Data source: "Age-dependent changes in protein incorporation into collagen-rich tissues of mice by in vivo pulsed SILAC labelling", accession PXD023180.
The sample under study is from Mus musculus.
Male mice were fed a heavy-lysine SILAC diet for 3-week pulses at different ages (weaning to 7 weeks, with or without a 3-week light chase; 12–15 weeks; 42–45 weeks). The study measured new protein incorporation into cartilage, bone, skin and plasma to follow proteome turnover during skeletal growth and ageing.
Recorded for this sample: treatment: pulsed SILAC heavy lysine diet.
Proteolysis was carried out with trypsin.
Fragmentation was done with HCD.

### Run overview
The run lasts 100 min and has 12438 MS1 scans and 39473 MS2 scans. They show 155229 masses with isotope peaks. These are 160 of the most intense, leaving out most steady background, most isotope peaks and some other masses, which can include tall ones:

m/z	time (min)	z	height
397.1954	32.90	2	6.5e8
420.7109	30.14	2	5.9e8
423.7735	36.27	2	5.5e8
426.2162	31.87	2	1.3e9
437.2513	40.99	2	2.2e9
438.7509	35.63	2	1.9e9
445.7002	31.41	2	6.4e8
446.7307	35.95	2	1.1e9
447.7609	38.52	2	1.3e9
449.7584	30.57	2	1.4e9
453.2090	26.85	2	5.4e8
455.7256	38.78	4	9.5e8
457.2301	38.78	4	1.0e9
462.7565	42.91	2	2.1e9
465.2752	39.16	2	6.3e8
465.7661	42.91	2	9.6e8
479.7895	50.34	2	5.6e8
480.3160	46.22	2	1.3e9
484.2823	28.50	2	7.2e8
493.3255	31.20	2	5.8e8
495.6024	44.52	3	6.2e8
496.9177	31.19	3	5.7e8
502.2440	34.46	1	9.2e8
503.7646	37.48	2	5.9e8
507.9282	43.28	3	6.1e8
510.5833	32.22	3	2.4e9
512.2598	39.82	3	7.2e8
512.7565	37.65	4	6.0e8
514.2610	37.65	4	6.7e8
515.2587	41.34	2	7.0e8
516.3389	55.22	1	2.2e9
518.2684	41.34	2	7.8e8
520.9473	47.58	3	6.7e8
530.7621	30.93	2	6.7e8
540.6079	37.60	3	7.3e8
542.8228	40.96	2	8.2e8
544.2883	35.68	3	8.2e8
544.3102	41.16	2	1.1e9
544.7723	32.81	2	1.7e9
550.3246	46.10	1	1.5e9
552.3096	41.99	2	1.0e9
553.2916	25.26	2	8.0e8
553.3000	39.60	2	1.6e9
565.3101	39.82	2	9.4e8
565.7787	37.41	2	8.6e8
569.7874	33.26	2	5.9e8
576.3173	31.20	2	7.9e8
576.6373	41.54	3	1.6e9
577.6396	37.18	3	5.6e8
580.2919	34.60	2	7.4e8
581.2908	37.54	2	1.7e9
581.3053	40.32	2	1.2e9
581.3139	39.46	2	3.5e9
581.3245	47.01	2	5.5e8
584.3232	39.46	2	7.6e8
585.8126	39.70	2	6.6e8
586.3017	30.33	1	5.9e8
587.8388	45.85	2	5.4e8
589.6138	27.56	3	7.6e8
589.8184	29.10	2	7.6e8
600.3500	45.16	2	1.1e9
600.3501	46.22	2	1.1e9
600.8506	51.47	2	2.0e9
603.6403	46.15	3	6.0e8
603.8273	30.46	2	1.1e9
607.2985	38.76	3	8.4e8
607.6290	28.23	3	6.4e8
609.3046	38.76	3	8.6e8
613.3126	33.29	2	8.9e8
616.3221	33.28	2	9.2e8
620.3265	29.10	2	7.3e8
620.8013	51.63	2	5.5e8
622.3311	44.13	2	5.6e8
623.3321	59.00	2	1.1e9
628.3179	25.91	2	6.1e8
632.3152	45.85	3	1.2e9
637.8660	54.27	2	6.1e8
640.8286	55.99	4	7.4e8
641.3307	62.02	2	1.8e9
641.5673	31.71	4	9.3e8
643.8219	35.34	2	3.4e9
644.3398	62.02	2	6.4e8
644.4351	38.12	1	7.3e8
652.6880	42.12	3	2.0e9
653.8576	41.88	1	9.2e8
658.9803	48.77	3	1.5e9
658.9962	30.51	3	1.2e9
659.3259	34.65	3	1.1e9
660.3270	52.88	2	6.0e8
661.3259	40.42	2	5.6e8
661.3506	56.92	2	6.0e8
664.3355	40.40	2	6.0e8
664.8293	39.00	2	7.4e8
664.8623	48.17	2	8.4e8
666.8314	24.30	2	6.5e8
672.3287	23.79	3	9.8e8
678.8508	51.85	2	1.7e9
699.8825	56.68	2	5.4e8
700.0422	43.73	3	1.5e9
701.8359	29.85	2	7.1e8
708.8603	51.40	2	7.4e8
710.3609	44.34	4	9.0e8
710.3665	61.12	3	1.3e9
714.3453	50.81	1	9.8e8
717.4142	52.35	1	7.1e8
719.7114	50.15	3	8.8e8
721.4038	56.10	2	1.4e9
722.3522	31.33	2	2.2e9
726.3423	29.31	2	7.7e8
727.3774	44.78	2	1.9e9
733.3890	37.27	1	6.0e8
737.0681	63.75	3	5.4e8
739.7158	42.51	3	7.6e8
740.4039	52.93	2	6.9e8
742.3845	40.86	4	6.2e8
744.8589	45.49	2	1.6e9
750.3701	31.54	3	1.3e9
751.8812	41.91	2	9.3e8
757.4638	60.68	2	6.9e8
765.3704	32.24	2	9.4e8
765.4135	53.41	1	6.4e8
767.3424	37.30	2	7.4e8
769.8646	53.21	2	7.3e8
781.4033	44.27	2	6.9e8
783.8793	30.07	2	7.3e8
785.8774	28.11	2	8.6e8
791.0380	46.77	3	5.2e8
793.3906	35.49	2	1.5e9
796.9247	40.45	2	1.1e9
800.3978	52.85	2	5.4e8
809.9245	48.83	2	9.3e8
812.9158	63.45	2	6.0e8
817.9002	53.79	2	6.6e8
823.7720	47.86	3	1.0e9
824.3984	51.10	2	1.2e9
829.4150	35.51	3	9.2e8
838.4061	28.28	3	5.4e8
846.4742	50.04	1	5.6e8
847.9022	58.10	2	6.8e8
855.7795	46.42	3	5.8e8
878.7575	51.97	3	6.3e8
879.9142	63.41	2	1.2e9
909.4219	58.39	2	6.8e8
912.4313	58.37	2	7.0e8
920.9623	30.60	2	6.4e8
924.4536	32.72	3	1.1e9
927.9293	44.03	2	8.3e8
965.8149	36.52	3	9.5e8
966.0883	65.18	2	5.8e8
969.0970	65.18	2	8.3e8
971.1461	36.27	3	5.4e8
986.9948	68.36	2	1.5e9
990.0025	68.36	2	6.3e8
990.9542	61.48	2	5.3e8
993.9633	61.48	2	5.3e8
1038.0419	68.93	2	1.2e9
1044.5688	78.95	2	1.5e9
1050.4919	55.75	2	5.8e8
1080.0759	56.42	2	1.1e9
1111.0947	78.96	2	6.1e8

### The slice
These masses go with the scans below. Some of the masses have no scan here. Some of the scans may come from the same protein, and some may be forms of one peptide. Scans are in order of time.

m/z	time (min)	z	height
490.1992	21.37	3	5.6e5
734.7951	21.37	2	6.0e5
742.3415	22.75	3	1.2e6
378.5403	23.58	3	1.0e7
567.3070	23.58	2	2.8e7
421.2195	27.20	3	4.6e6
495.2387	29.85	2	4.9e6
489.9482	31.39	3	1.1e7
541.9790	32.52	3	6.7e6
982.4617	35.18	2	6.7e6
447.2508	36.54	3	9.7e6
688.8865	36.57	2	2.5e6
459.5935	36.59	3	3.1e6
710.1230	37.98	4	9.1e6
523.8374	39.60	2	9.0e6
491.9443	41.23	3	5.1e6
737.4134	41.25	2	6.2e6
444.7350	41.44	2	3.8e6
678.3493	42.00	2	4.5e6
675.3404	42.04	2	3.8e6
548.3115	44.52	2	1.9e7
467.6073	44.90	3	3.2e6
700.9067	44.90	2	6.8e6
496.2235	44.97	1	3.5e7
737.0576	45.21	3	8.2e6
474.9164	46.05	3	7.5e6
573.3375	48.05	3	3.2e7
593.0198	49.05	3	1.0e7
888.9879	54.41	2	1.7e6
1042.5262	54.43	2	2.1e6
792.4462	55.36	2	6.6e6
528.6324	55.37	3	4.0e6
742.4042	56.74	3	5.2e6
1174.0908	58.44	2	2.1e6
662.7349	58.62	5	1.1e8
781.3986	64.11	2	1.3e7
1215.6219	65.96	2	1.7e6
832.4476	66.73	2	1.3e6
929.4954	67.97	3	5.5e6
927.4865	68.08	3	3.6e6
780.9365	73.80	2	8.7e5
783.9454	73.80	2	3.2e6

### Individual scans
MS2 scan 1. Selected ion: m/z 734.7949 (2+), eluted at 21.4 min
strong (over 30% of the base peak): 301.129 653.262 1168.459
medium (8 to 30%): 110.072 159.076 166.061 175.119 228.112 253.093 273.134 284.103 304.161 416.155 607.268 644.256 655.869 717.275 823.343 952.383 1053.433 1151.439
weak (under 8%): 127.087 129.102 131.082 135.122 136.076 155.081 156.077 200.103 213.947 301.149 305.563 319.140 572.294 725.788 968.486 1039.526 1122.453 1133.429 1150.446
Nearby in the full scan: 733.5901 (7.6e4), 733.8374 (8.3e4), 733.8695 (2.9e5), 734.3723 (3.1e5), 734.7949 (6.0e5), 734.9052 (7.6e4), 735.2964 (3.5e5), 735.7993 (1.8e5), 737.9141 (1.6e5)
Rank 1: YHN[+0.9840]TESESSEER
Conf.: 0.99
Peak identities:
mz,ion
110.07,imm(H)
136.08,imm(Y)
175.12,y1
253.09,internal HN[+0.9840]
273.13,a2
301.13,b2
304.16,y2
416.16,b3
607.27,y5
644.26,y11-18(2+)
653.26,y11(2+)
725.79,p-18(2+)
823.34,y7
952.38,y8
1053.43,y9
1150.45,y10-18
1151.44,y10-17
1168.46,y10

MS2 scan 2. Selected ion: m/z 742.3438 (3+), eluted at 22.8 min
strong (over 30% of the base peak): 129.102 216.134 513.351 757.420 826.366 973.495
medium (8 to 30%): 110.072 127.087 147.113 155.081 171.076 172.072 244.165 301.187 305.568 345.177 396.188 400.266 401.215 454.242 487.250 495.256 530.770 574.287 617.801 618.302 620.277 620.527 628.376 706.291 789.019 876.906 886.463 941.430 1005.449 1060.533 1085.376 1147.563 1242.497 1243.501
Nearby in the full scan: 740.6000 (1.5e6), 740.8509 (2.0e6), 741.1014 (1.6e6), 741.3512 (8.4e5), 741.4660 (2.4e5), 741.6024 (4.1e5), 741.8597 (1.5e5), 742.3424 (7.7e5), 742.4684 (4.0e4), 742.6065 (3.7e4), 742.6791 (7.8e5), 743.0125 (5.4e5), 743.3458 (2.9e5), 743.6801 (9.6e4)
Rank 1: SKEESNSTGSASSSEEDIRPK
Conf.: 0.99
Peak identities:
mz,ion
129.10,y1-18
147.11,y1
216.13,b2
244.17,y2
345.18,b3
400.27,y3
487.25,y8(2+)
513.35,y4
530.77,y9(2+)
574.29,y10(2+)
628.38,y5
757.42,y6
886.46,y7
973.50,y8
1005.45,y19(2+)
1060.53,y9
1147.56,y10

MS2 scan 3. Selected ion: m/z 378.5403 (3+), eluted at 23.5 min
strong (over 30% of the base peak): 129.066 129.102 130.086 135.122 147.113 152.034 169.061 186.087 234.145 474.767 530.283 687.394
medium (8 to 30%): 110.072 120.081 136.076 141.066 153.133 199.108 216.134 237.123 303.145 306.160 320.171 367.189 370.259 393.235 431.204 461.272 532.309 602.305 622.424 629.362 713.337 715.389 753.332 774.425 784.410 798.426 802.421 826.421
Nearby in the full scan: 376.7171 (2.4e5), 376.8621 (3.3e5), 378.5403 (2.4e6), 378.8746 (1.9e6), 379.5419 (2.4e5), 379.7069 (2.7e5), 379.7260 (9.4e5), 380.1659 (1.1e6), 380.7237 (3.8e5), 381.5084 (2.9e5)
Rank 1: GQYRPAGGLSK
Conf.: 0.99
Peak identities:
mz,ion
129.07,internal AG
129.10,y1-18
130.09,y1-17
136.08,imm(Y)
147.11,y1
169.06,b2-17
186.09,b2
216.13,y2-18
234.15,y2
320.17,internal YR
393.24,y8(2+)
461.27,y5
474.77,y9(2+)
530.28,y10-17(2+)
532.31,y6
602.31,b5
629.36,y7
713.34,b7-17

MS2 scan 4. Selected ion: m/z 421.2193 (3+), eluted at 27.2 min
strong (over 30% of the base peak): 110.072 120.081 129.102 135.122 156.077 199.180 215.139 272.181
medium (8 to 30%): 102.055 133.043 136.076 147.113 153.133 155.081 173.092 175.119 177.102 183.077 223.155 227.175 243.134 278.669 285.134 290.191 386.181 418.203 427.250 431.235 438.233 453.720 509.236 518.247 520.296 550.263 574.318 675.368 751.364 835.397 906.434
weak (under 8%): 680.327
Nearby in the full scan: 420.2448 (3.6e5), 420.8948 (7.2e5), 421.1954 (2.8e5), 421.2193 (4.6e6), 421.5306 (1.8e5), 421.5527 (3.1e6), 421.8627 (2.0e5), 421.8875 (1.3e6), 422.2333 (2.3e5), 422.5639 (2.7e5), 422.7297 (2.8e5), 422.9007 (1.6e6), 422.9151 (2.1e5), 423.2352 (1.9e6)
Rank 1: LLEAC[+57.0215]TFHK[+6.0201]H
Conf.: 0.99
Peak identities:
mz,ion
102.06,imm(E)
110.07,imm(H)
120.08,imm(F)
133.04,imm(C(cam))
156.08,y1
199.18,a2
215.14,internal LE-28
227.18,b2
243.13,internal LE
272.18,y2-18
285.13,internal FH
290.19,y2
386.18,internal TFH
418.20,y6(2+)
427.25,b4
453.72,y7(2+)
509.24,y8-18(2+)
520.30,internal TFHK[+6.0201]
574.32,y4
675.37,y5
835.40,b7
906.43,y7

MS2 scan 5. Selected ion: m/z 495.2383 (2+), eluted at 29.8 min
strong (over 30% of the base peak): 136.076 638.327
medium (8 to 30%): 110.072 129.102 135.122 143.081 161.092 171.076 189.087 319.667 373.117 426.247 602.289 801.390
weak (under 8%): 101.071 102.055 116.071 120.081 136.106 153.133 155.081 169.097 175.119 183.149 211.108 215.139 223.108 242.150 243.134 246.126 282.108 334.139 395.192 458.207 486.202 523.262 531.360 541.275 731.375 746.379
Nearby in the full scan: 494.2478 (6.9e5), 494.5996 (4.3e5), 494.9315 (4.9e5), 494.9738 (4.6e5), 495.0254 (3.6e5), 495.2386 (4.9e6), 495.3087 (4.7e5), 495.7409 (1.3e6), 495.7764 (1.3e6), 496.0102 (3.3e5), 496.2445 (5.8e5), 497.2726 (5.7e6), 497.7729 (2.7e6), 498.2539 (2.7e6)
Rank 1: TSYPDC[+57.0215]IK[+6.0201]
Conf.: 0.99
Peak identities:
mz,ion
135.12,y1-18
136.08,imm(Y)
136.11,y1-17
153.13,y1
161.09,a2
171.08,b2-18
189.09,b2
319.67,y5(2+)
334.14,b3-18
373.12,internal PDC[+57.0215]
426.25,y3
486.20,internal PDC[+57.0215]I
523.26,y4-18
541.28,y4
638.33,y5
801.39,y6

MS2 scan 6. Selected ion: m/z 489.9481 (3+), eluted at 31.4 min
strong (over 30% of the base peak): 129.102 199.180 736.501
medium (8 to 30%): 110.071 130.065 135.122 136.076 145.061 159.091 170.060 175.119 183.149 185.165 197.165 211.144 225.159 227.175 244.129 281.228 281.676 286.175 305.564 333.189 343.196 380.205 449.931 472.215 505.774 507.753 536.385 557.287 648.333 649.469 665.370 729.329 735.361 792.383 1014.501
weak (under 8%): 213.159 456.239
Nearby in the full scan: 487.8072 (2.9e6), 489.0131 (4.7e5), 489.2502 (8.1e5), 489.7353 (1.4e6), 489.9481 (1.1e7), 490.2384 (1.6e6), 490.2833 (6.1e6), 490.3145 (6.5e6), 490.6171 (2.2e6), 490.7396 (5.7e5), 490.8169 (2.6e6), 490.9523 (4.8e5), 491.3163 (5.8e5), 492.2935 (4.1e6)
Rank 1: KLIVDAYHNKPIG
Conf.: 0.85
Peak identities:
mz,ion
110.07,imm(H)
136.08,imm(Y)
225.16,b2-17
286.18,y3
333.19,y6(2+)
380.21,internal HNK
507.75,y9(2+)
557.29,y10(2+)
665.37,y6
1014.50,y9

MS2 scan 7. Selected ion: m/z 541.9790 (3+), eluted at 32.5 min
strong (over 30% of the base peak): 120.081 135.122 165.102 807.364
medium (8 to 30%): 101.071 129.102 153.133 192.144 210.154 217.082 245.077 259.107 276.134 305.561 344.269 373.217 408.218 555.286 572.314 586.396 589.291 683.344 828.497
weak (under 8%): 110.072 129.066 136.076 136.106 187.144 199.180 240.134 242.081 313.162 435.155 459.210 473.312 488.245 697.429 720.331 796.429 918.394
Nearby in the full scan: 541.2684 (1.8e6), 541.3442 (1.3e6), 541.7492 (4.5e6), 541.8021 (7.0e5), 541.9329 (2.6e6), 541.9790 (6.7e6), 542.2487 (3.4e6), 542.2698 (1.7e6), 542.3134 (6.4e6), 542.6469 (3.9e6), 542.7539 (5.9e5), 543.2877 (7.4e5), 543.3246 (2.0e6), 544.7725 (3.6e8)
Rank 1: K[+6.0201]GTDFQLNQLEGK[+6.0201]K[+6.0201]
Conf.: 0.99
Peak identities:
mz,ion
101.07,imm(Q)
120.08,imm(F)
135.12,y1-18
136.11,y1-17
153.13,y1
192.14,b2
344.27,y3
408.22,b4
473.31,y4
555.29,b5
586.40,y5
683.34,b6
697.43,y6-17
796.43,b7
828.50,y7

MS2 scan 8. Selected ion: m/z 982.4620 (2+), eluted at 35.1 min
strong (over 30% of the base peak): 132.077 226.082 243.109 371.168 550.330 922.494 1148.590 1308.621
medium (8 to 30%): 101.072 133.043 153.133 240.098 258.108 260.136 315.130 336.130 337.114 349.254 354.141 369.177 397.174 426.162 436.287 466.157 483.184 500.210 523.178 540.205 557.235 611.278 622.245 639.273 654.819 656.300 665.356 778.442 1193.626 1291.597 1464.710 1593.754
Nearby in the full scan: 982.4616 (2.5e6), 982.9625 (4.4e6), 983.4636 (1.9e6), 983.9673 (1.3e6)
Rank 1: NQQEGVC[+57.0215]PEGSIDNSPVK[+6.0201]
Conf.: 0.99
Peak identities:
mz,ion
101.07,imm(Q)
133.04,imm(C(cam))
153.13,y1
226.08,b2-17
240.10,internal QE-18
243.11,b2
258.11,internal QE
315.13,internal QEG
349.25,y3
354.14,b3-17
371.17,b3
436.29,y4
483.18,b4-17
500.21,b4
540.21,b5-17
550.33,y5
557.24,b5
639.27,b6-17
654.82,y12(2+)
656.30,b6
665.36,y6
778.44,y7
922.49,y9
1148.59,y11
1291.60,y12-17
1308.62,y12
1464.71,y14
1593.75,y15

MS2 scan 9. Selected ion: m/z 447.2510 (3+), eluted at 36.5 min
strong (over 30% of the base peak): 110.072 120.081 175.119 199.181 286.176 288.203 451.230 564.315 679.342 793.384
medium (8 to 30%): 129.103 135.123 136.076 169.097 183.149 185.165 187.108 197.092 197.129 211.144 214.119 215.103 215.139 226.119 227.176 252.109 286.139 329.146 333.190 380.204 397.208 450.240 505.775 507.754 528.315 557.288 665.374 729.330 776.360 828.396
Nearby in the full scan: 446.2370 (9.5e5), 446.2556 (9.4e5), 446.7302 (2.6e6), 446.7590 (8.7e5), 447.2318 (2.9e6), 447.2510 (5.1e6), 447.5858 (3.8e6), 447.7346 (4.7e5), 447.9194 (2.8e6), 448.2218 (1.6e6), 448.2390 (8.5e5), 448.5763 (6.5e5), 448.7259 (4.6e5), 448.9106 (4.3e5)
Compared with scan 6, this peptide measures about 128.09 Da lighter. Recurring here: that scan's y3, y6, y6(2+), y9(2+) and y10(2+).
Rank 1: LIVDAYHNKPIG
Conf.: 0.99
Peak identities:
mz,ion
110.07,imm(H)
136.08,imm(Y)
199.18,a2
227.18,b2
286.14,internal VDA
286.18,y3
333.19,y6(2+)
380.20,internal HNK
450.24,y8(2+)
507.75,y9(2+)
528.32,y5
557.29,y10(2+)
665.37,y6

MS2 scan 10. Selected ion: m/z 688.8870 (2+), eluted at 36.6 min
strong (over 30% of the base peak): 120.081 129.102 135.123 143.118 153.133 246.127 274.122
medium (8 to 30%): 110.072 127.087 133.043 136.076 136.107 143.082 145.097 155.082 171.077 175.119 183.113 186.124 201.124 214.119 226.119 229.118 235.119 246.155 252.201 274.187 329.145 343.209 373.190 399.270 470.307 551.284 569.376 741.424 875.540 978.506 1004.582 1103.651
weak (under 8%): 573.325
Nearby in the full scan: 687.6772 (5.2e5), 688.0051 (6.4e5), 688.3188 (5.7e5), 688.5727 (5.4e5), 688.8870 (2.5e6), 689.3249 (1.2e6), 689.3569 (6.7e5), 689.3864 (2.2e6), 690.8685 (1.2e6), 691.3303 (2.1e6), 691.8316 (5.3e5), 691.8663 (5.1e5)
Rank 1: C[+57.0215]LVEK[+6.0201]GDVAFVK[+6.0201]
Conf.: 0.99
Peak identities:
mz,ion
120.08,imm(F)
133.04,a1
135.12,y1-18
136.11,y1-17
153.13,y1
201.12,internal VE-28
229.12,internal VE
246.13,a2
252.20,y2
274.12,b2
373.19,b3
399.27,y3
470.31,y4
569.38,y5
741.42,y7
875.54,y8
978.51,b9
1004.58,y9
1103.65,y10

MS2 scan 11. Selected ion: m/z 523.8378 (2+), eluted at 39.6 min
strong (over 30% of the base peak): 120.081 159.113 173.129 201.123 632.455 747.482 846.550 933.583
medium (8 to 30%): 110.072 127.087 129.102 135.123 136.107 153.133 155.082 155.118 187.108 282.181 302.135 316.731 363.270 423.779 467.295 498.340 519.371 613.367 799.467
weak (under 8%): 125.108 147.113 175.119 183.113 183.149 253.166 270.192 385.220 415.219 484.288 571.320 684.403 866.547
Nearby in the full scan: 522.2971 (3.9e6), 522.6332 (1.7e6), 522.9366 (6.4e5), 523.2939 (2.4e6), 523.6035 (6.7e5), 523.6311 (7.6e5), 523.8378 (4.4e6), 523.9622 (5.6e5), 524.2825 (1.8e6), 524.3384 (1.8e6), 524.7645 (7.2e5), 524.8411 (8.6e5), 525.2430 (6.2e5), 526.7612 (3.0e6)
Rank 1: K[+6.0201]LSEFAVLK[+6.0201]
Conf.: 0.20
Other contenders: IRVPRHLR (confidence 0.10)
Peak identities for the leading candidate:
mz,ion
120.08,imm(F)
135.12,y1-18
136.11,y1-17
153.13,y1
799.47,y7

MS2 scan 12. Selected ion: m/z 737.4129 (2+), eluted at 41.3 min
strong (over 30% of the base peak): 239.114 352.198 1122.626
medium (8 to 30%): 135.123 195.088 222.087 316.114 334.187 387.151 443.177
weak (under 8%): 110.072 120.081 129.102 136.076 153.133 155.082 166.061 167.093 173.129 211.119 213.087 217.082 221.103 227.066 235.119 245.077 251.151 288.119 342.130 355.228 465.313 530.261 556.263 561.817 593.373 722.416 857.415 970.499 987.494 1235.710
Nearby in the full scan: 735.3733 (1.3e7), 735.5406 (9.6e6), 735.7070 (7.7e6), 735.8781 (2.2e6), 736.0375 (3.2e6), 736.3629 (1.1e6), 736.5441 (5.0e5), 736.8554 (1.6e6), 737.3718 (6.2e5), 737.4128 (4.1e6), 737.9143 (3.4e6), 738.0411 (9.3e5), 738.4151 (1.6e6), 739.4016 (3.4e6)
Rank 1: THLPGFVEQAGALK[+6.0201]
Conf.: 0.90
Peak identities:
mz,ion
110.07,imm(H)
120.08,imm(F)
135.12,y1-18
153.13,y1
155.08,internal PG
211.12,a2
221.10,b2-18
239.11,b2
251.15,internal HL
334.19,b3-18
352.20,b3
465.31,y5
530.26,internal PGFVE
561.82,y11(2+)
593.37,y6
722.42,y7
1122.63,y11
1235.71,y12

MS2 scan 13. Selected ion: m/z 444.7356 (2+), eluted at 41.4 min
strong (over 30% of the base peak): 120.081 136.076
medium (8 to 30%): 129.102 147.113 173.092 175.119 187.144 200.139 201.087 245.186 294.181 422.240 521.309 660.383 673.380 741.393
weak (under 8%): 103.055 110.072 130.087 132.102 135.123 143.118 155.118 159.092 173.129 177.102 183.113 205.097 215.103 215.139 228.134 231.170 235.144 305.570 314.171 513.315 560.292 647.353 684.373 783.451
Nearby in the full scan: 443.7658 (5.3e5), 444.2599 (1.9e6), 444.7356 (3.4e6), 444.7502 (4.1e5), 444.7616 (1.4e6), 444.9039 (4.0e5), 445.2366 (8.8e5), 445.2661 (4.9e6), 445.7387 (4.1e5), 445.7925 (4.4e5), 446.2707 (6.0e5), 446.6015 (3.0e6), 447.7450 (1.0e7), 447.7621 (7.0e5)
Rank 1: FGYVGAFK
Conf.: 0.99
Peak identities:
mz,ion
120.08,imm(F)
129.10,y1-18
130.09,y1-17
136.08,imm(Y)
147.11,y1
177.10,a2
205.10,b2
228.13,internal VGA
294.18,y2
422.24,y4
521.31,y5
684.37,y6
741.39,y7

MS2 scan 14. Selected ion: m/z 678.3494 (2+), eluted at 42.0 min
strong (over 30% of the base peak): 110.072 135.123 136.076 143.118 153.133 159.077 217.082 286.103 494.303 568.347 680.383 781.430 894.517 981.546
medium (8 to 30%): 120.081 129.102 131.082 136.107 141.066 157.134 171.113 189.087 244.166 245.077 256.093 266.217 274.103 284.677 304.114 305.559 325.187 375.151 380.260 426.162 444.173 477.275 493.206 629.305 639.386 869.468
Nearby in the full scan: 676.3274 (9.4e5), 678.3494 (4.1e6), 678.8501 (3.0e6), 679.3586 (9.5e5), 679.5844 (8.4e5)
Rank 1: ASDTSITWNNLK[+6.0201]
Conf.: 0.99
Peak identities:
mz,ion
131.08,a2
135.12,y1-18
136.11,y1-17
141.07,b2-18
153.13,y1
159.08,b2
189.09,internal TS
217.08,internal DT
256.09,b3-18
266.22,y2
274.10,b3
286.10,internal SDT-18
304.11,internal SDT
375.15,b4
380.26,y3
444.17,b5-18
477.28,y4-17
494.30,y4
680.38,y5
781.43,y6
894.52,y7
981.55,y8

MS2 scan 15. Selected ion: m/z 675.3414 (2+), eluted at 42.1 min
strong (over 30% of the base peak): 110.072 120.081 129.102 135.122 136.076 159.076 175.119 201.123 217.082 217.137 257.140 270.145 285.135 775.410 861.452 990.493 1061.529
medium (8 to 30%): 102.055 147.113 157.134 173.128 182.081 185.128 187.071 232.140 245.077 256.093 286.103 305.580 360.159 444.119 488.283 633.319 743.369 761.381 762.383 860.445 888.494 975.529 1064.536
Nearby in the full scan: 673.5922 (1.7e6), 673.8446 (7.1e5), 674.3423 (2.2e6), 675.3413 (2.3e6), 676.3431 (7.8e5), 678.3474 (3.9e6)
Against scan 14, this peptide measures about 6.02 Da lighter. The peaks in common include scan 14's b2. Shifted by that mass: scan 14's y1 to 147.11, y4 to 488.28, y6 to 775.41, y7 to 888.49, y8 to 975.53.
Rank 1: ASDTSITWNNLK
Conf.: 0.99
Peak identities:
mz,ion
129.10,y1-18
147.11,y1
159.08,b2
256.09,b3-18
488.28,y4
775.41,y6
888.49,y7
975.53,y8

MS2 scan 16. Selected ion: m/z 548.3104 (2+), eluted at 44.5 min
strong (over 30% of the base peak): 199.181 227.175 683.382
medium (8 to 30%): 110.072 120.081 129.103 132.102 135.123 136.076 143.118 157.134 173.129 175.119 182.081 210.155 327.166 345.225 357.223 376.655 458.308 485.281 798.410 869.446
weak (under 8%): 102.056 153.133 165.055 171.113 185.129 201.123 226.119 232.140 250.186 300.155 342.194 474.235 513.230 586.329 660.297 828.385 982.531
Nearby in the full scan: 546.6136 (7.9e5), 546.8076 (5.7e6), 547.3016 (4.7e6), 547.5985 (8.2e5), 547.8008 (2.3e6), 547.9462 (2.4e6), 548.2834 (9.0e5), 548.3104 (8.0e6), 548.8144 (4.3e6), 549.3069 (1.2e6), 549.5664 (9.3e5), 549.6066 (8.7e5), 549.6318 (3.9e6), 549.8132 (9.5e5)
Rank 1: LLADPTGAFGK[+6.0201]
Conf.: 0.99
Peak identities:
mz,ion
120.08,imm(F)
135.12,y1-18
153.13,y1
157.13,internal LA-28
185.13,internal LA
199.18,a2
210.16,y2
227.18,b2
300.16,internal LAD
327.17,internal PTGA
342.19,y7(2+)
357.22,y3
474.24,internal PTGAF
485.28,y5
586.33,y6
683.38,y7
798.41,y8
869.45,y9
982.53,y10

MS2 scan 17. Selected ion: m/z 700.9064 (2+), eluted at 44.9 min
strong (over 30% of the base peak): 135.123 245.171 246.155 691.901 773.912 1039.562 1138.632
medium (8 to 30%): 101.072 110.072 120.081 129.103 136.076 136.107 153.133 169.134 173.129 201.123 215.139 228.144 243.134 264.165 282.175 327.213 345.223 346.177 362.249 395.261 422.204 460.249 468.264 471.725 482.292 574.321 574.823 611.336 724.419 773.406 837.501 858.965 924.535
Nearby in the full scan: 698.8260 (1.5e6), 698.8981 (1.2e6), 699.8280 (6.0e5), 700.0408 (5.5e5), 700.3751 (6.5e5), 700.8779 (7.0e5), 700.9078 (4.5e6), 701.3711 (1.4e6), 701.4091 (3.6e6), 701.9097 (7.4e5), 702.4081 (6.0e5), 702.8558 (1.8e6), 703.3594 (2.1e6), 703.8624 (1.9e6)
Rank 1: QK[+6.0201]VDSLLESLEK[+6.0201]
Conf.: 0.99
Peak identities:
mz,ion
101.07,a1
135.12,y1-18
136.11,y1-17
153.13,y1
173.13,internal SL-28
201.12,internal SL
215.14,internal LE-28
243.13,internal LE
245.17,b2-18
246.16,b2-17
264.17,y2-18
282.18,y2
345.22,b3-17
362.25,b3
395.26,y3
460.25,b4-17
482.29,y4
611.34,y5
691.90,p-18(2+)
724.42,y6
837.50,y7
924.54,y8
1039.56,y9
1138.63,y10

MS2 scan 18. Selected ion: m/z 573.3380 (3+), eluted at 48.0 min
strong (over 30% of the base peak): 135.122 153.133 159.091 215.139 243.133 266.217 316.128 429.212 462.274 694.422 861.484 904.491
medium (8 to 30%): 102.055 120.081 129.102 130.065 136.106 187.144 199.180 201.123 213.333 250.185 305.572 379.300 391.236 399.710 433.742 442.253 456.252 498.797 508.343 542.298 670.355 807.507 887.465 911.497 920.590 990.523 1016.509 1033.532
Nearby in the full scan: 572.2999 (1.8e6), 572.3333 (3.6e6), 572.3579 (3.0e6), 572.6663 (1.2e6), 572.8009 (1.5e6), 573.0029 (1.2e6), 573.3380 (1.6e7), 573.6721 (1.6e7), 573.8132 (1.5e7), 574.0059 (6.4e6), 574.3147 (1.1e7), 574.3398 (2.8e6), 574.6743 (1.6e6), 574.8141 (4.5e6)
Rank 1: K[+6.0201]NNGK[+6.0201]EDLIWEILK[+6.0201]
Conf.: 0.99
Peak identities:
mz,ion
102.06,imm(E)
135.12,y1-18
136.11,y1-17
153.13,y1
159.09,imm(W)
266.22,y2
379.30,y3
399.71,b7(2+)
429.21,internal IWE
456.25,b8(2+)
508.34,y4
542.30,internal LIWE
670.36,b11(2+)
694.42,y5
807.51,y6
911.50,b8
920.59,y7

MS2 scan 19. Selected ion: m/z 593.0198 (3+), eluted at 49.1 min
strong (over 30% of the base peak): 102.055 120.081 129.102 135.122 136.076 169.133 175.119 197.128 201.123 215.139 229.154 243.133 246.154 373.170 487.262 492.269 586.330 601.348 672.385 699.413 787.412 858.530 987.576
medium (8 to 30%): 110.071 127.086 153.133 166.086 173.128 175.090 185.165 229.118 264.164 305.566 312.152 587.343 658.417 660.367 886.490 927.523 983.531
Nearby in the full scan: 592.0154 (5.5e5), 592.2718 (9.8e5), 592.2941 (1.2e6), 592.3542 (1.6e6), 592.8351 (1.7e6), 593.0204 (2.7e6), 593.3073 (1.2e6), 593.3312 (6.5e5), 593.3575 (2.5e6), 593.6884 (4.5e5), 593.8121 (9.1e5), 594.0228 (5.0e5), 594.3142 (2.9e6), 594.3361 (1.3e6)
Relative to scan 17, this peptide measures about 376.24 Da heavier. Shared peaks include scan 17's y1. Shifted by that mass: that scan's y2 to 658.42 (y5 here), y4 to 858.53 (y7 here), y5 to 987.58 (y8 here).
Rank 1: QK[+6.0201]VDSLLESLEK[+6.0201]IEK[+6.0201]
Conf.: 0.90
Peak identities:
mz,ion
102.06,imm(E)
135.12,y1-18
153.13,y1
246.15,b2-17
264.16,y2-18
587.34,p-17(3+)
658.42,y5
660.37,b6-17
699.41,y12-18(2+)
858.53,y7
987.58,y8

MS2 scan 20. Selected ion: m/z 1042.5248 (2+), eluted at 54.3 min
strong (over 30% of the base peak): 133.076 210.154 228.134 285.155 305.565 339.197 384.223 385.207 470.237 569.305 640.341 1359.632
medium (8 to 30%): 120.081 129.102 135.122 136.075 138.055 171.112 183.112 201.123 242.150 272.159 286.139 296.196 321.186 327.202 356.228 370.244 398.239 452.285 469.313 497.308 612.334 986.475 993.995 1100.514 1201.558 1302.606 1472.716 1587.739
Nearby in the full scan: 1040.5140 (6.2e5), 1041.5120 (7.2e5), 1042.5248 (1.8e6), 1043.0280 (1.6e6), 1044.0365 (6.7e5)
Rank 1: GAVVGIDLGTTNSC[+57.0215]VAVMEGK[+6.0201]
Conf.: 0.99
Peak identities:
mz,ion
135.12,y1-18
171.11,internal AV
210.15,y2
228.13,b3
272.16,internal LGT
286.14,internal GID
321.19,y3-18
327.20,b4
339.20,y3
356.23,a5
384.22,b5
385.21,internal VGID
469.31,a6
470.24,y4
497.31,b6
569.31,y5
612.33,b7
640.34,y6
986.48,y9
1100.51,y10
1201.56,y11
1302.61,y12
1359.63,y13
1472.72,y14
1587.74,y15

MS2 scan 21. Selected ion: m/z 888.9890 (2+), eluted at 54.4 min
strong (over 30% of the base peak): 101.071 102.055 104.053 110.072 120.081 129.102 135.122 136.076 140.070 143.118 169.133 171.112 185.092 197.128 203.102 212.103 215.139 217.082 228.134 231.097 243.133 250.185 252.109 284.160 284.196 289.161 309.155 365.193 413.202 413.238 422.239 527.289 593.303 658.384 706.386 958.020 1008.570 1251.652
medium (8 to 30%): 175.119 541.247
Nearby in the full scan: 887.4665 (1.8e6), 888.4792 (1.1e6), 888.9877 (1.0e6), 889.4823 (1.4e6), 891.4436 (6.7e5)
Rank 1: GILEINETSSVLEAAPK[+6.0201]
Conf.: 0.85
Peak identities:
mz,ion
102.06,imm(E)
135.12,y1-18
143.12,a2
171.11,b2
250.19,y2
284.20,b3
413.24,b4
1008.57,y10
1251.65,y12

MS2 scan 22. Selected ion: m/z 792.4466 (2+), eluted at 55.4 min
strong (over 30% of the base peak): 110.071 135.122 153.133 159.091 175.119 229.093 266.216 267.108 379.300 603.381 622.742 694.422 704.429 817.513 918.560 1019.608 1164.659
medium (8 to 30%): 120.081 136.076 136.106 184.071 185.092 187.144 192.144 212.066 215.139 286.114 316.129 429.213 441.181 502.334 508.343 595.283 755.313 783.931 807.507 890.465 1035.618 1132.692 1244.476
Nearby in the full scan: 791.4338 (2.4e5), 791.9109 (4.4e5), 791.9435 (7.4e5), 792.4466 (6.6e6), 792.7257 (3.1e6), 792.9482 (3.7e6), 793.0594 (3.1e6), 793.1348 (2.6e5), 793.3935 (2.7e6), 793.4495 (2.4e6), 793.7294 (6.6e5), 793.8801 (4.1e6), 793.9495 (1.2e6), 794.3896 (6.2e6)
Against scan 18, this peptide measures about 134.11 Da lighter. Recurring here: that scan's y1, y2, y3, y4, y5 and y6.
Rank 1: NNGK[+6.0201]EDLIWEILK[+6.0201]
Conf.: 0.99
Peak identities:
mz,ion
135.12,y1-18
136.11,y1-17
153.13,y1
159.09,imm(W)
212.07,b2-17
229.09,b2
266.22,y2
286.11,b3
379.30,y3
429.21,internal IWE
508.34,y4
694.42,y5
783.93,p-17(2+)
807.51,y6
890.47,b8
1035.62,y8
1164.66,y9

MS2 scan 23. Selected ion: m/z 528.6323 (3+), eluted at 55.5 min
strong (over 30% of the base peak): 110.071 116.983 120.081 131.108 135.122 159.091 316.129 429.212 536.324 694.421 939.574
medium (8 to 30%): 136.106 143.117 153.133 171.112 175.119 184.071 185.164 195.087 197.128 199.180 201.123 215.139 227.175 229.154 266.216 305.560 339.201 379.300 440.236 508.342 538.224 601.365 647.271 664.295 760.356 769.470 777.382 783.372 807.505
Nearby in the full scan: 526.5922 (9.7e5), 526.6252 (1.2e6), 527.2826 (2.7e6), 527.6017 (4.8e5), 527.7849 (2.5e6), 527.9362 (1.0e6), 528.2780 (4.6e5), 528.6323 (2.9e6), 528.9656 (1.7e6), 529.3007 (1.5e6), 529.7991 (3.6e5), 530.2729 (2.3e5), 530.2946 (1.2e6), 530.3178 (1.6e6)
The same neutral mass as scan 22, at another charge and at about the same time. Shared peaks include scan 22's y1, y2, y3, y4, y5 and y6.
Rank 1: NNGK[+6.0201]EDLIWEILK[+6.0201]
Conf.: 0.99
Peak identities:
mz,ion
135.12,y1-18
136.11,y1-17
153.13,y1
159.09,imm(W)
266.22,y2
339.20,y5-17(2+)
379.30,y3
429.21,internal IWE
508.34,y4
647.27,b6-17
664.30,b6
694.42,y5
760.36,b7-17
777.38,b7
807.51,y6

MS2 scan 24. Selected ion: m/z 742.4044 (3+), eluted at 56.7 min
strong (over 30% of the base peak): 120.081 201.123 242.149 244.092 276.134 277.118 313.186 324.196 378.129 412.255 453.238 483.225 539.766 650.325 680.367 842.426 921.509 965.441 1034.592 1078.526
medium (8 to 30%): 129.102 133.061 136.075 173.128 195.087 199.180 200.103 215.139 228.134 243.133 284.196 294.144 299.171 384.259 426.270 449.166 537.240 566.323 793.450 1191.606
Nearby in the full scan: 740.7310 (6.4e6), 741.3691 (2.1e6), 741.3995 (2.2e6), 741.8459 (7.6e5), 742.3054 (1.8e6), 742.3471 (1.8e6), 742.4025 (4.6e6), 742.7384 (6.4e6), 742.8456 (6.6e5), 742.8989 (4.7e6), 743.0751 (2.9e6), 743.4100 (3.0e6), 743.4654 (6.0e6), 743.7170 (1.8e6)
Rank 1: GHLDNISNNLLIGAINIENGK[+6.0201]
Conf.: 0.99
Peak identities:
mz,ion
195.09,b2
242.15,internal IGA
284.20,internal LIG
299.17,internal AIN
324.20,y3
412.26,internal AINI
453.24,y4
483.23,b9(2+)
537.24,b5
539.77,b10(2+)
566.32,y5
650.33,b6
680.37,y6
793.45,y7
921.51,y9
965.44,b9
1034.59,y10
1078.53,b10
1191.61,b11

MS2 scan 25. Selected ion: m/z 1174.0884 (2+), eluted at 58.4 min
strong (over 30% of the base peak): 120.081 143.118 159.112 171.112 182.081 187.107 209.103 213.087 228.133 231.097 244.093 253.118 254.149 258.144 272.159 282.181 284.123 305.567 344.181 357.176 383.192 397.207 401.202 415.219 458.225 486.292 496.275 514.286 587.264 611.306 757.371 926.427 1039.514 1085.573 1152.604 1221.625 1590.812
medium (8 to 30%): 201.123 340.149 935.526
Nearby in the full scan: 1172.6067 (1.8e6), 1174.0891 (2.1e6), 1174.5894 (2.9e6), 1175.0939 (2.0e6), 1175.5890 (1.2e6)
Rank 1: AVTELNEPLSNEDRNLLSVAY
Conf.: 0.90
Peak identities:
mz,ion
143.12,a2
159.11,internal SV-28
171.11,b2
182.08,y1
187.11,internal SV
201.12,internal VT
213.09,internal TE-18
228.13,internal LN
231.10,internal TE
244.09,internal NE
253.12,y2
254.15,b3-18
258.14,internal SVA
272.16,b3
344.18,internal TEL
357.18,internal ELN
383.19,b4-18
401.20,b4
458.23,internal TELN
486.29,a5
496.28,b5-18
514.29,b5
611.31,b6-17
757.37,b7
935.53,y8
1039.51,b19-17(2+)
1590.81,y14

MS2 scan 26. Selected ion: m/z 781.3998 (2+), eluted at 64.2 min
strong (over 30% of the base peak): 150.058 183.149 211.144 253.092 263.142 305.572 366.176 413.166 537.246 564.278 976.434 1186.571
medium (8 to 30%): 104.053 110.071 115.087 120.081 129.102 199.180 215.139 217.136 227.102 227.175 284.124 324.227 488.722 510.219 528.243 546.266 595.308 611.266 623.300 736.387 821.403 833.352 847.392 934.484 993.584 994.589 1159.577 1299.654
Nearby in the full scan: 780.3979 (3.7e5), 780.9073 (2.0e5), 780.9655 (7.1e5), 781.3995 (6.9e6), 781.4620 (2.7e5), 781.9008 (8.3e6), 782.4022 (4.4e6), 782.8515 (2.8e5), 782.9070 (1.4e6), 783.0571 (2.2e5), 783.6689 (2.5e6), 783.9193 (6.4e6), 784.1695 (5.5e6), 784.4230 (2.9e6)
Rank 1: DHLPTPGEEPLILM
Conf.: 0.99
Peak identities:
mz,ion
104.05,imm(M)
110.07,imm(H)
150.06,y1
183.15,internal LP-28
199.18,internal LI-28
211.14,internal LP
227.10,internal EP
227.18,internal LI
253.09,b2
263.14,y2
284.12,internal PGE
324.23,internal PLI
366.18,b3
413.17,internal PGEE
488.72,b9(2+)
510.22,internal PGEEP
528.24,b10-18(2+)
537.25,b10(2+)
546.27,b5-18
564.28,b5
611.27,internal PTPGEE
623.30,internal PGEEPL
847.39,b8
976.43,b9
1186.57,b11
1299.65,b12

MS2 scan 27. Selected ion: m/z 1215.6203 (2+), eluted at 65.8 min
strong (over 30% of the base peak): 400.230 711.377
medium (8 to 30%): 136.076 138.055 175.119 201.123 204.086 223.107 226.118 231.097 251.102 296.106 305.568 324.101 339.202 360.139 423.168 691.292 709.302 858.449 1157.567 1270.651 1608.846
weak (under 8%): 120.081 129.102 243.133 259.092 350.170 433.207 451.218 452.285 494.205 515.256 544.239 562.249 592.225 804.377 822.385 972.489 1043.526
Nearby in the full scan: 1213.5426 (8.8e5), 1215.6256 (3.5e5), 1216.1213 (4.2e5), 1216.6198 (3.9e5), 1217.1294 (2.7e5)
Rank 1: SYVTEELPQLINANFPVDPQR
Conf.: 0.99
Peak identities:
mz,ion
120.08,imm(F)
136.08,imm(Y)
175.12,y1
201.12,internal VT
223.11,a2
226.12,internal PQ
231.10,internal TE
243.13,internal EL
251.10,b2
259.09,internal EE
339.20,internal LPQ
350.17,b3
360.14,internal TEE
400.23,y3
433.21,b4-18
451.22,b4
452.29,internal LPQL
515.26,y4
562.25,b5-18
691.29,b6-18
709.30,b6
711.38,y6
804.38,b7-18
822.39,b7
858.45,y7
972.49,y8
1043.53,y9
1157.57,y10
1270.65,y11
1608.85,y14

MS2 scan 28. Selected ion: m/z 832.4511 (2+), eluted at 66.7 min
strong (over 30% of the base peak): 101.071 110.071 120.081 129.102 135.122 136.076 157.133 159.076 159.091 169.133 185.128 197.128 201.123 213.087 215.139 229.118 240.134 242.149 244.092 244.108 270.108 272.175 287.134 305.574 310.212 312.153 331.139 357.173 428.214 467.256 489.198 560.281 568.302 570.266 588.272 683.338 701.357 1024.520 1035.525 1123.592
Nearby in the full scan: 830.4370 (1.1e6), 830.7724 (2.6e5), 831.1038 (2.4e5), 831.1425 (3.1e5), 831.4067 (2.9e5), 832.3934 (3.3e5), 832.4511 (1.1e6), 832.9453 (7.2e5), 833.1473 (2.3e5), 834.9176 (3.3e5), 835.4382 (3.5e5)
Rank 1: ALQDLVDLLDTGQEK[+6.0201]
Conf.: 0.99
Peak identities:
mz,ion
101.07,imm(Q)
135.12,y1-18
157.13,a2
185.13,b2
287.13,internal TGQ
357.17,internal LQD
428.21,b4
467.26,y4
568.30,y5
1024.52,y9
1123.59,y10

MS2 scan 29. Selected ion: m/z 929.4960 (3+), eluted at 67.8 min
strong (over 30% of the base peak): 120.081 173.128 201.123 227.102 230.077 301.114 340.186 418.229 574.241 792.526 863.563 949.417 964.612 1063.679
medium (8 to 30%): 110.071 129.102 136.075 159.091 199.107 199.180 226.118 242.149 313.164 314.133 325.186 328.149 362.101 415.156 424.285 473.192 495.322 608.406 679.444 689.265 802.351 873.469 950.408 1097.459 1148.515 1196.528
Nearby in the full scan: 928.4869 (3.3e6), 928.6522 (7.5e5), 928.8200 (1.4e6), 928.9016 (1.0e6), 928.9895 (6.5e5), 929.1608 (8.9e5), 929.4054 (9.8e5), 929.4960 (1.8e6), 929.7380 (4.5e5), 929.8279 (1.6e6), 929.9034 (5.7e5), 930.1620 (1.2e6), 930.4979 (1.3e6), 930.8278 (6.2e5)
Rank 1: NDANPETHAFVTSPEIVTALAIAGTLK[+6.0201]
Conf.: 0.99
Peak identities:
mz,ion
110.07,imm(H)
120.08,imm(F)
230.08,b2
242.15,internal IAG
301.11,b3
314.13,internal SPE
328.15,internal PET
340.19,internal PEI
415.16,b4
424.29,y4
495.32,y5
608.41,y6
679.44,y7
792.53,y8
863.56,y9
964.61,y10
1063.68,y11
1097.46,b10
1196.53,b11

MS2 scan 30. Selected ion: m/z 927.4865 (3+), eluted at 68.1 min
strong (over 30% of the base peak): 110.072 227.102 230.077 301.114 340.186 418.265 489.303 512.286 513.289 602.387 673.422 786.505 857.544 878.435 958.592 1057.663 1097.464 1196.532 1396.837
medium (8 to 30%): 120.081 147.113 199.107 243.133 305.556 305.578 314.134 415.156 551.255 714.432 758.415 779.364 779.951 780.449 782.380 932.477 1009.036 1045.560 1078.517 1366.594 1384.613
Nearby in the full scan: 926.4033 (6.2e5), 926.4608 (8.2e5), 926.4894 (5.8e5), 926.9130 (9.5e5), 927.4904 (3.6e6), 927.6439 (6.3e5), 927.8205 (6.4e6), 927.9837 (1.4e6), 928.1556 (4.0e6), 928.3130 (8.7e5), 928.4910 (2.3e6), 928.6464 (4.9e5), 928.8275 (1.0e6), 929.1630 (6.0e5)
Against scan 29, the neutral mass is about 6.03 Da lighter. Recurring here: that scan's b2, b3, b4, b10 and b11. Moved by the same mass: scan 29's y4 to 418.27, y5 to 489.30, y6 to 602.39, y7 to 673.42, y8 to 786.51.
Rank 1: NDANPETHAFVTSPEIVTALAIAGTLK
Conf.: 0.99
Peak identities:
mz,ion
110.07,imm(H)
120.08,imm(F)
147.11,y1
199.11,internal PE-28
227.10,internal PE
230.08,b2
243.13,internal EI
301.11,b3
314.13,internal SPE
340.19,internal PEI
415.16,b4
418.27,y4
489.30,y5
602.39,y6
673.42,y7
786.51,y8
857.54,y9
958.59,y10
1057.66,y11
1097.46,b10
1196.53,b11
1366.59,b13-18
1384.61,b13
1396.84,y14

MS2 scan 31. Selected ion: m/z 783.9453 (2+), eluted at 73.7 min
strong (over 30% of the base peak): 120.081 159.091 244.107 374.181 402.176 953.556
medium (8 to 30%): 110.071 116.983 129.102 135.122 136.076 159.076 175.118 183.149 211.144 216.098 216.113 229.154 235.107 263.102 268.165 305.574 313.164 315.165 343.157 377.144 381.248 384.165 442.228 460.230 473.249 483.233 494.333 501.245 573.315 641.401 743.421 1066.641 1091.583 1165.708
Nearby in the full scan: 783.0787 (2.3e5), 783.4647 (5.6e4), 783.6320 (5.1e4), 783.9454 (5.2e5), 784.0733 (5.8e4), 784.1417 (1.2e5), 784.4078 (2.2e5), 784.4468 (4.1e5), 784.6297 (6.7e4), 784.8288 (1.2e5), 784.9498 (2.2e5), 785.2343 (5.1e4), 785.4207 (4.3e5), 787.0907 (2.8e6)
Rank 1: SAGWVIPIGLLFC[+57.0215]K[+6.0201]
Conf.: 0.99
Peak identities:
mz,ion
120.08,imm(F)
135.12,y1-18
159.08,b2
159.09,imm(W)
183.15,internal IP-28
211.14,internal IP
216.10,b3
216.11,internal GW-28
244.11,internal GW
268.17,internal PIG
313.16,y2
374.18,a4
381.25,internal IPIG
384.17,b4-18
402.18,b4
460.23,y3
473.25,a5
483.23,b5-18
494.33,internal PIGLL
501.25,b5
573.32,y4
641.40,internal PIGLLF
743.42,y6
953.56,y8
1066.64,y9
1165.71,y10

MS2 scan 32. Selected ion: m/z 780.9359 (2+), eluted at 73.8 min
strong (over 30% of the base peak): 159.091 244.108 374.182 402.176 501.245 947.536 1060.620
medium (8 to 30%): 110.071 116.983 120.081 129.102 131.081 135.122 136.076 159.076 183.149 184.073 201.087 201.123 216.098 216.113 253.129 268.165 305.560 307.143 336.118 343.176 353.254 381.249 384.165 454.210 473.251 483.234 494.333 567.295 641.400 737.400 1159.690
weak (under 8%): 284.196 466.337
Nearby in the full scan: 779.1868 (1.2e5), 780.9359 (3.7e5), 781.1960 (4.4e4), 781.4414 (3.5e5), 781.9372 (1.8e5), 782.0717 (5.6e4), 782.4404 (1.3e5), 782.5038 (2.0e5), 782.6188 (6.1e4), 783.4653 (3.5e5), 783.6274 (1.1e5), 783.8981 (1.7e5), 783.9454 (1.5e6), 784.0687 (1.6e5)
Relative to scan 31, this peptide measures about 6.02 Da lighter. The peaks in common include that scan's b2, b3, b4 and b5. Moved by the same mass: that scan's y2 to 307.14, y3 to 454.21, y4 to 567.30, y6 to 737.40, y8 to 947.54.
Rank 1: SAGWVIPIGLLFC[+57.0215]K
Conf.: 0.99
Peak identities:
mz,ion
120.08,imm(F)
129.10,y1-18
131.08,a2
159.08,b2
159.09,imm(W)
216.10,b3
216.11,internal GW-28
244.11,internal GW
268.17,internal PIG
284.20,internal IGL
307.14,y2
343.18,internal GWV
374.18,a4
381.25,internal IPIG
384.17,b4-18
402.18,b4
454.21,y3
473.25,a5
483.23,b5-18
494.33,internal PIGLL
501.25,b5
567.30,y4
641.40,internal PIGLLF
737.40,y6
947.54,y8
1060.62,y9
1159.69,y10

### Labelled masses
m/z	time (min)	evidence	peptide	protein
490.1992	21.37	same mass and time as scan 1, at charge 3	YHN[+0.9840]TESESSEER	Dmp1
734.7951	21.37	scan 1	YHN[+0.9840]TESESSEER	Dmp1
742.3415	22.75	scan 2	SKEESNSTGSASSSEEDIRPK	Dmp1
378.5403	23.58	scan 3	GQYRPAGGLSK	Dmp1
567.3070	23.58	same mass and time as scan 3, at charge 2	GQYRPAGGLSK	Dmp1
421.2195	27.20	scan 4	LLEAC[+57.0215]TFHK[+6.0201]H	Tf
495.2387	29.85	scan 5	TSYPDC[+57.0215]IK[+6.0201]	Tf
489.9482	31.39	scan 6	KLIVDAYHNKPIG	Dmp1
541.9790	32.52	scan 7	K[+6.0201]GTDFQLNQLEGK[+6.0201]K[+6.0201]	Tf
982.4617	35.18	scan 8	NQQEGVC[+57.0215]PEGSIDNSPVK[+6.0201]	Tf
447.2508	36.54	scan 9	LIVDAYHNKPIG	Dmp1
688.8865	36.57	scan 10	C[+57.0215]LVEK[+6.0201]GDVAFVK[+6.0201]	Tf
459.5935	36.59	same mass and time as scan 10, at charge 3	C[+57.0215]LVEK[+6.0201]GDVAFVK[+6.0201]	Tf
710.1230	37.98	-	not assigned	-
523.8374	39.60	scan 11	K[+6.0201]LSEFAVLK[+6.0201] (only a guess)	Syne1, if the peptide is right
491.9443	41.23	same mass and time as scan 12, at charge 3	THLPGFVEQAGALK[+6.0201]	Prdx5
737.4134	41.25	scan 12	THLPGFVEQAGALK[+6.0201]	Prdx5
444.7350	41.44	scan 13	FGYVGAFK	Tf
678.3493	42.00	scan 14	ASDTSITWNNLK[+6.0201]	Tf
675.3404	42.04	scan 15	ASDTSITWNNLK	Tf
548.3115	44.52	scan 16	LLADPTGAFGK[+6.0201]	Prdx5
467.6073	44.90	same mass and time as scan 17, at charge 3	QK[+6.0201]VDSLLESLEK[+6.0201]	Hnrnpc
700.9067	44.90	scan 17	QK[+6.0201]VDSLLESLEK[+6.0201]	Hnrnpc
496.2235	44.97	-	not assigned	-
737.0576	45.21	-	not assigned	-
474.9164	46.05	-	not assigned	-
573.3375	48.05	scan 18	K[+6.0201]NNGK[+6.0201]EDLIWEILK[+6.0201]	Tf
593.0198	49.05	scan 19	QK[+6.0201]VDSLLESLEK[+6.0201]IEK[+6.0201]	Hnrnpc
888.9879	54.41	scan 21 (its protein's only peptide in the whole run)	GILEINETSSVLEAAPK[+6.0201]	Ifi205a (or a close relative) (rests on one peptide)
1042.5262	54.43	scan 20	GAVVGIDLGTTNSC[+57.0215]VAVMEGK[+6.0201]	Hspa9
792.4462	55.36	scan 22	NNGK[+6.0201]EDLIWEILK[+6.0201]	Tf
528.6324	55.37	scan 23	NNGK[+6.0201]EDLIWEILK[+6.0201]	Tf
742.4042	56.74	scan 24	GHLDNISNNLLIGAINIENGK[+6.0201]	Aco2
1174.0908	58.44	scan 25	AVTELNEPLSNEDRNLLSVAY	Ywhah
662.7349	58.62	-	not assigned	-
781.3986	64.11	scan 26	DHLPTPGEEPLILM	Cyb5r3
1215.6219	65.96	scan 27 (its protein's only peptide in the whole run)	SYVTEELPQLINANFPVDPQR	Esd (rests on one peptide)
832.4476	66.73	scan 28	ALQDLVDLLDTGQEK[+6.0201]	Syne1
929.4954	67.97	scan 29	NDANPETHAFVTSPEIVTALAIAGTLK[+6.0201]	Aco2
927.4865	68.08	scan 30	NDANPETHAFVTSPEIVTALAIAGTLK	Aco2
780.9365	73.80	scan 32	SAGWVIPIGLLFC[+57.0215]K	Tf
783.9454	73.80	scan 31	SAGWVIPIGLLFC[+57.0215]K[+6.0201]	Tf

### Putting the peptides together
- Scans 1, 2, 3, 6 and 9: 5 peptides of Dentin matrix acidic phosphoprotein 1 (Dmp1, O55188). These scans cover residues 22-33, 80-90, 452-472 and 480-492 of its 503 residues.
- Scans 4, 5, 7, 8, 10, 13, 14, 15, 18, 22, 23, 31 and 32: 10 peptides of Serotransferrin (Tf, Q921I1). These scans cover residues 62-69, 122-135, 144-157, 205-212, 274-287, 344-361, 456-467, 543-554 and 688-697 of its 697 residues.
- Scans 12 and 16: 2 peptides of Peroxiredoxin-5, mitochondrial (Prdx5, P99029). These scans cover residues 99-112 and 145-155 of its 210 residues.
- Scans 17 and 19: 2 peptides of Heterogeneous nuclear ribonucleoproteins C1/C2 (Hnrnpc, Q9Z204). These scans cover residues 206-220 of its 313 residues.
- Scans 24, 29 and 30: 2 peptides of Aconitate hydratase, mitochondrial (Aco2, Q99KI0). These scans cover residues 480-506 and 608-628 of its 780 residues.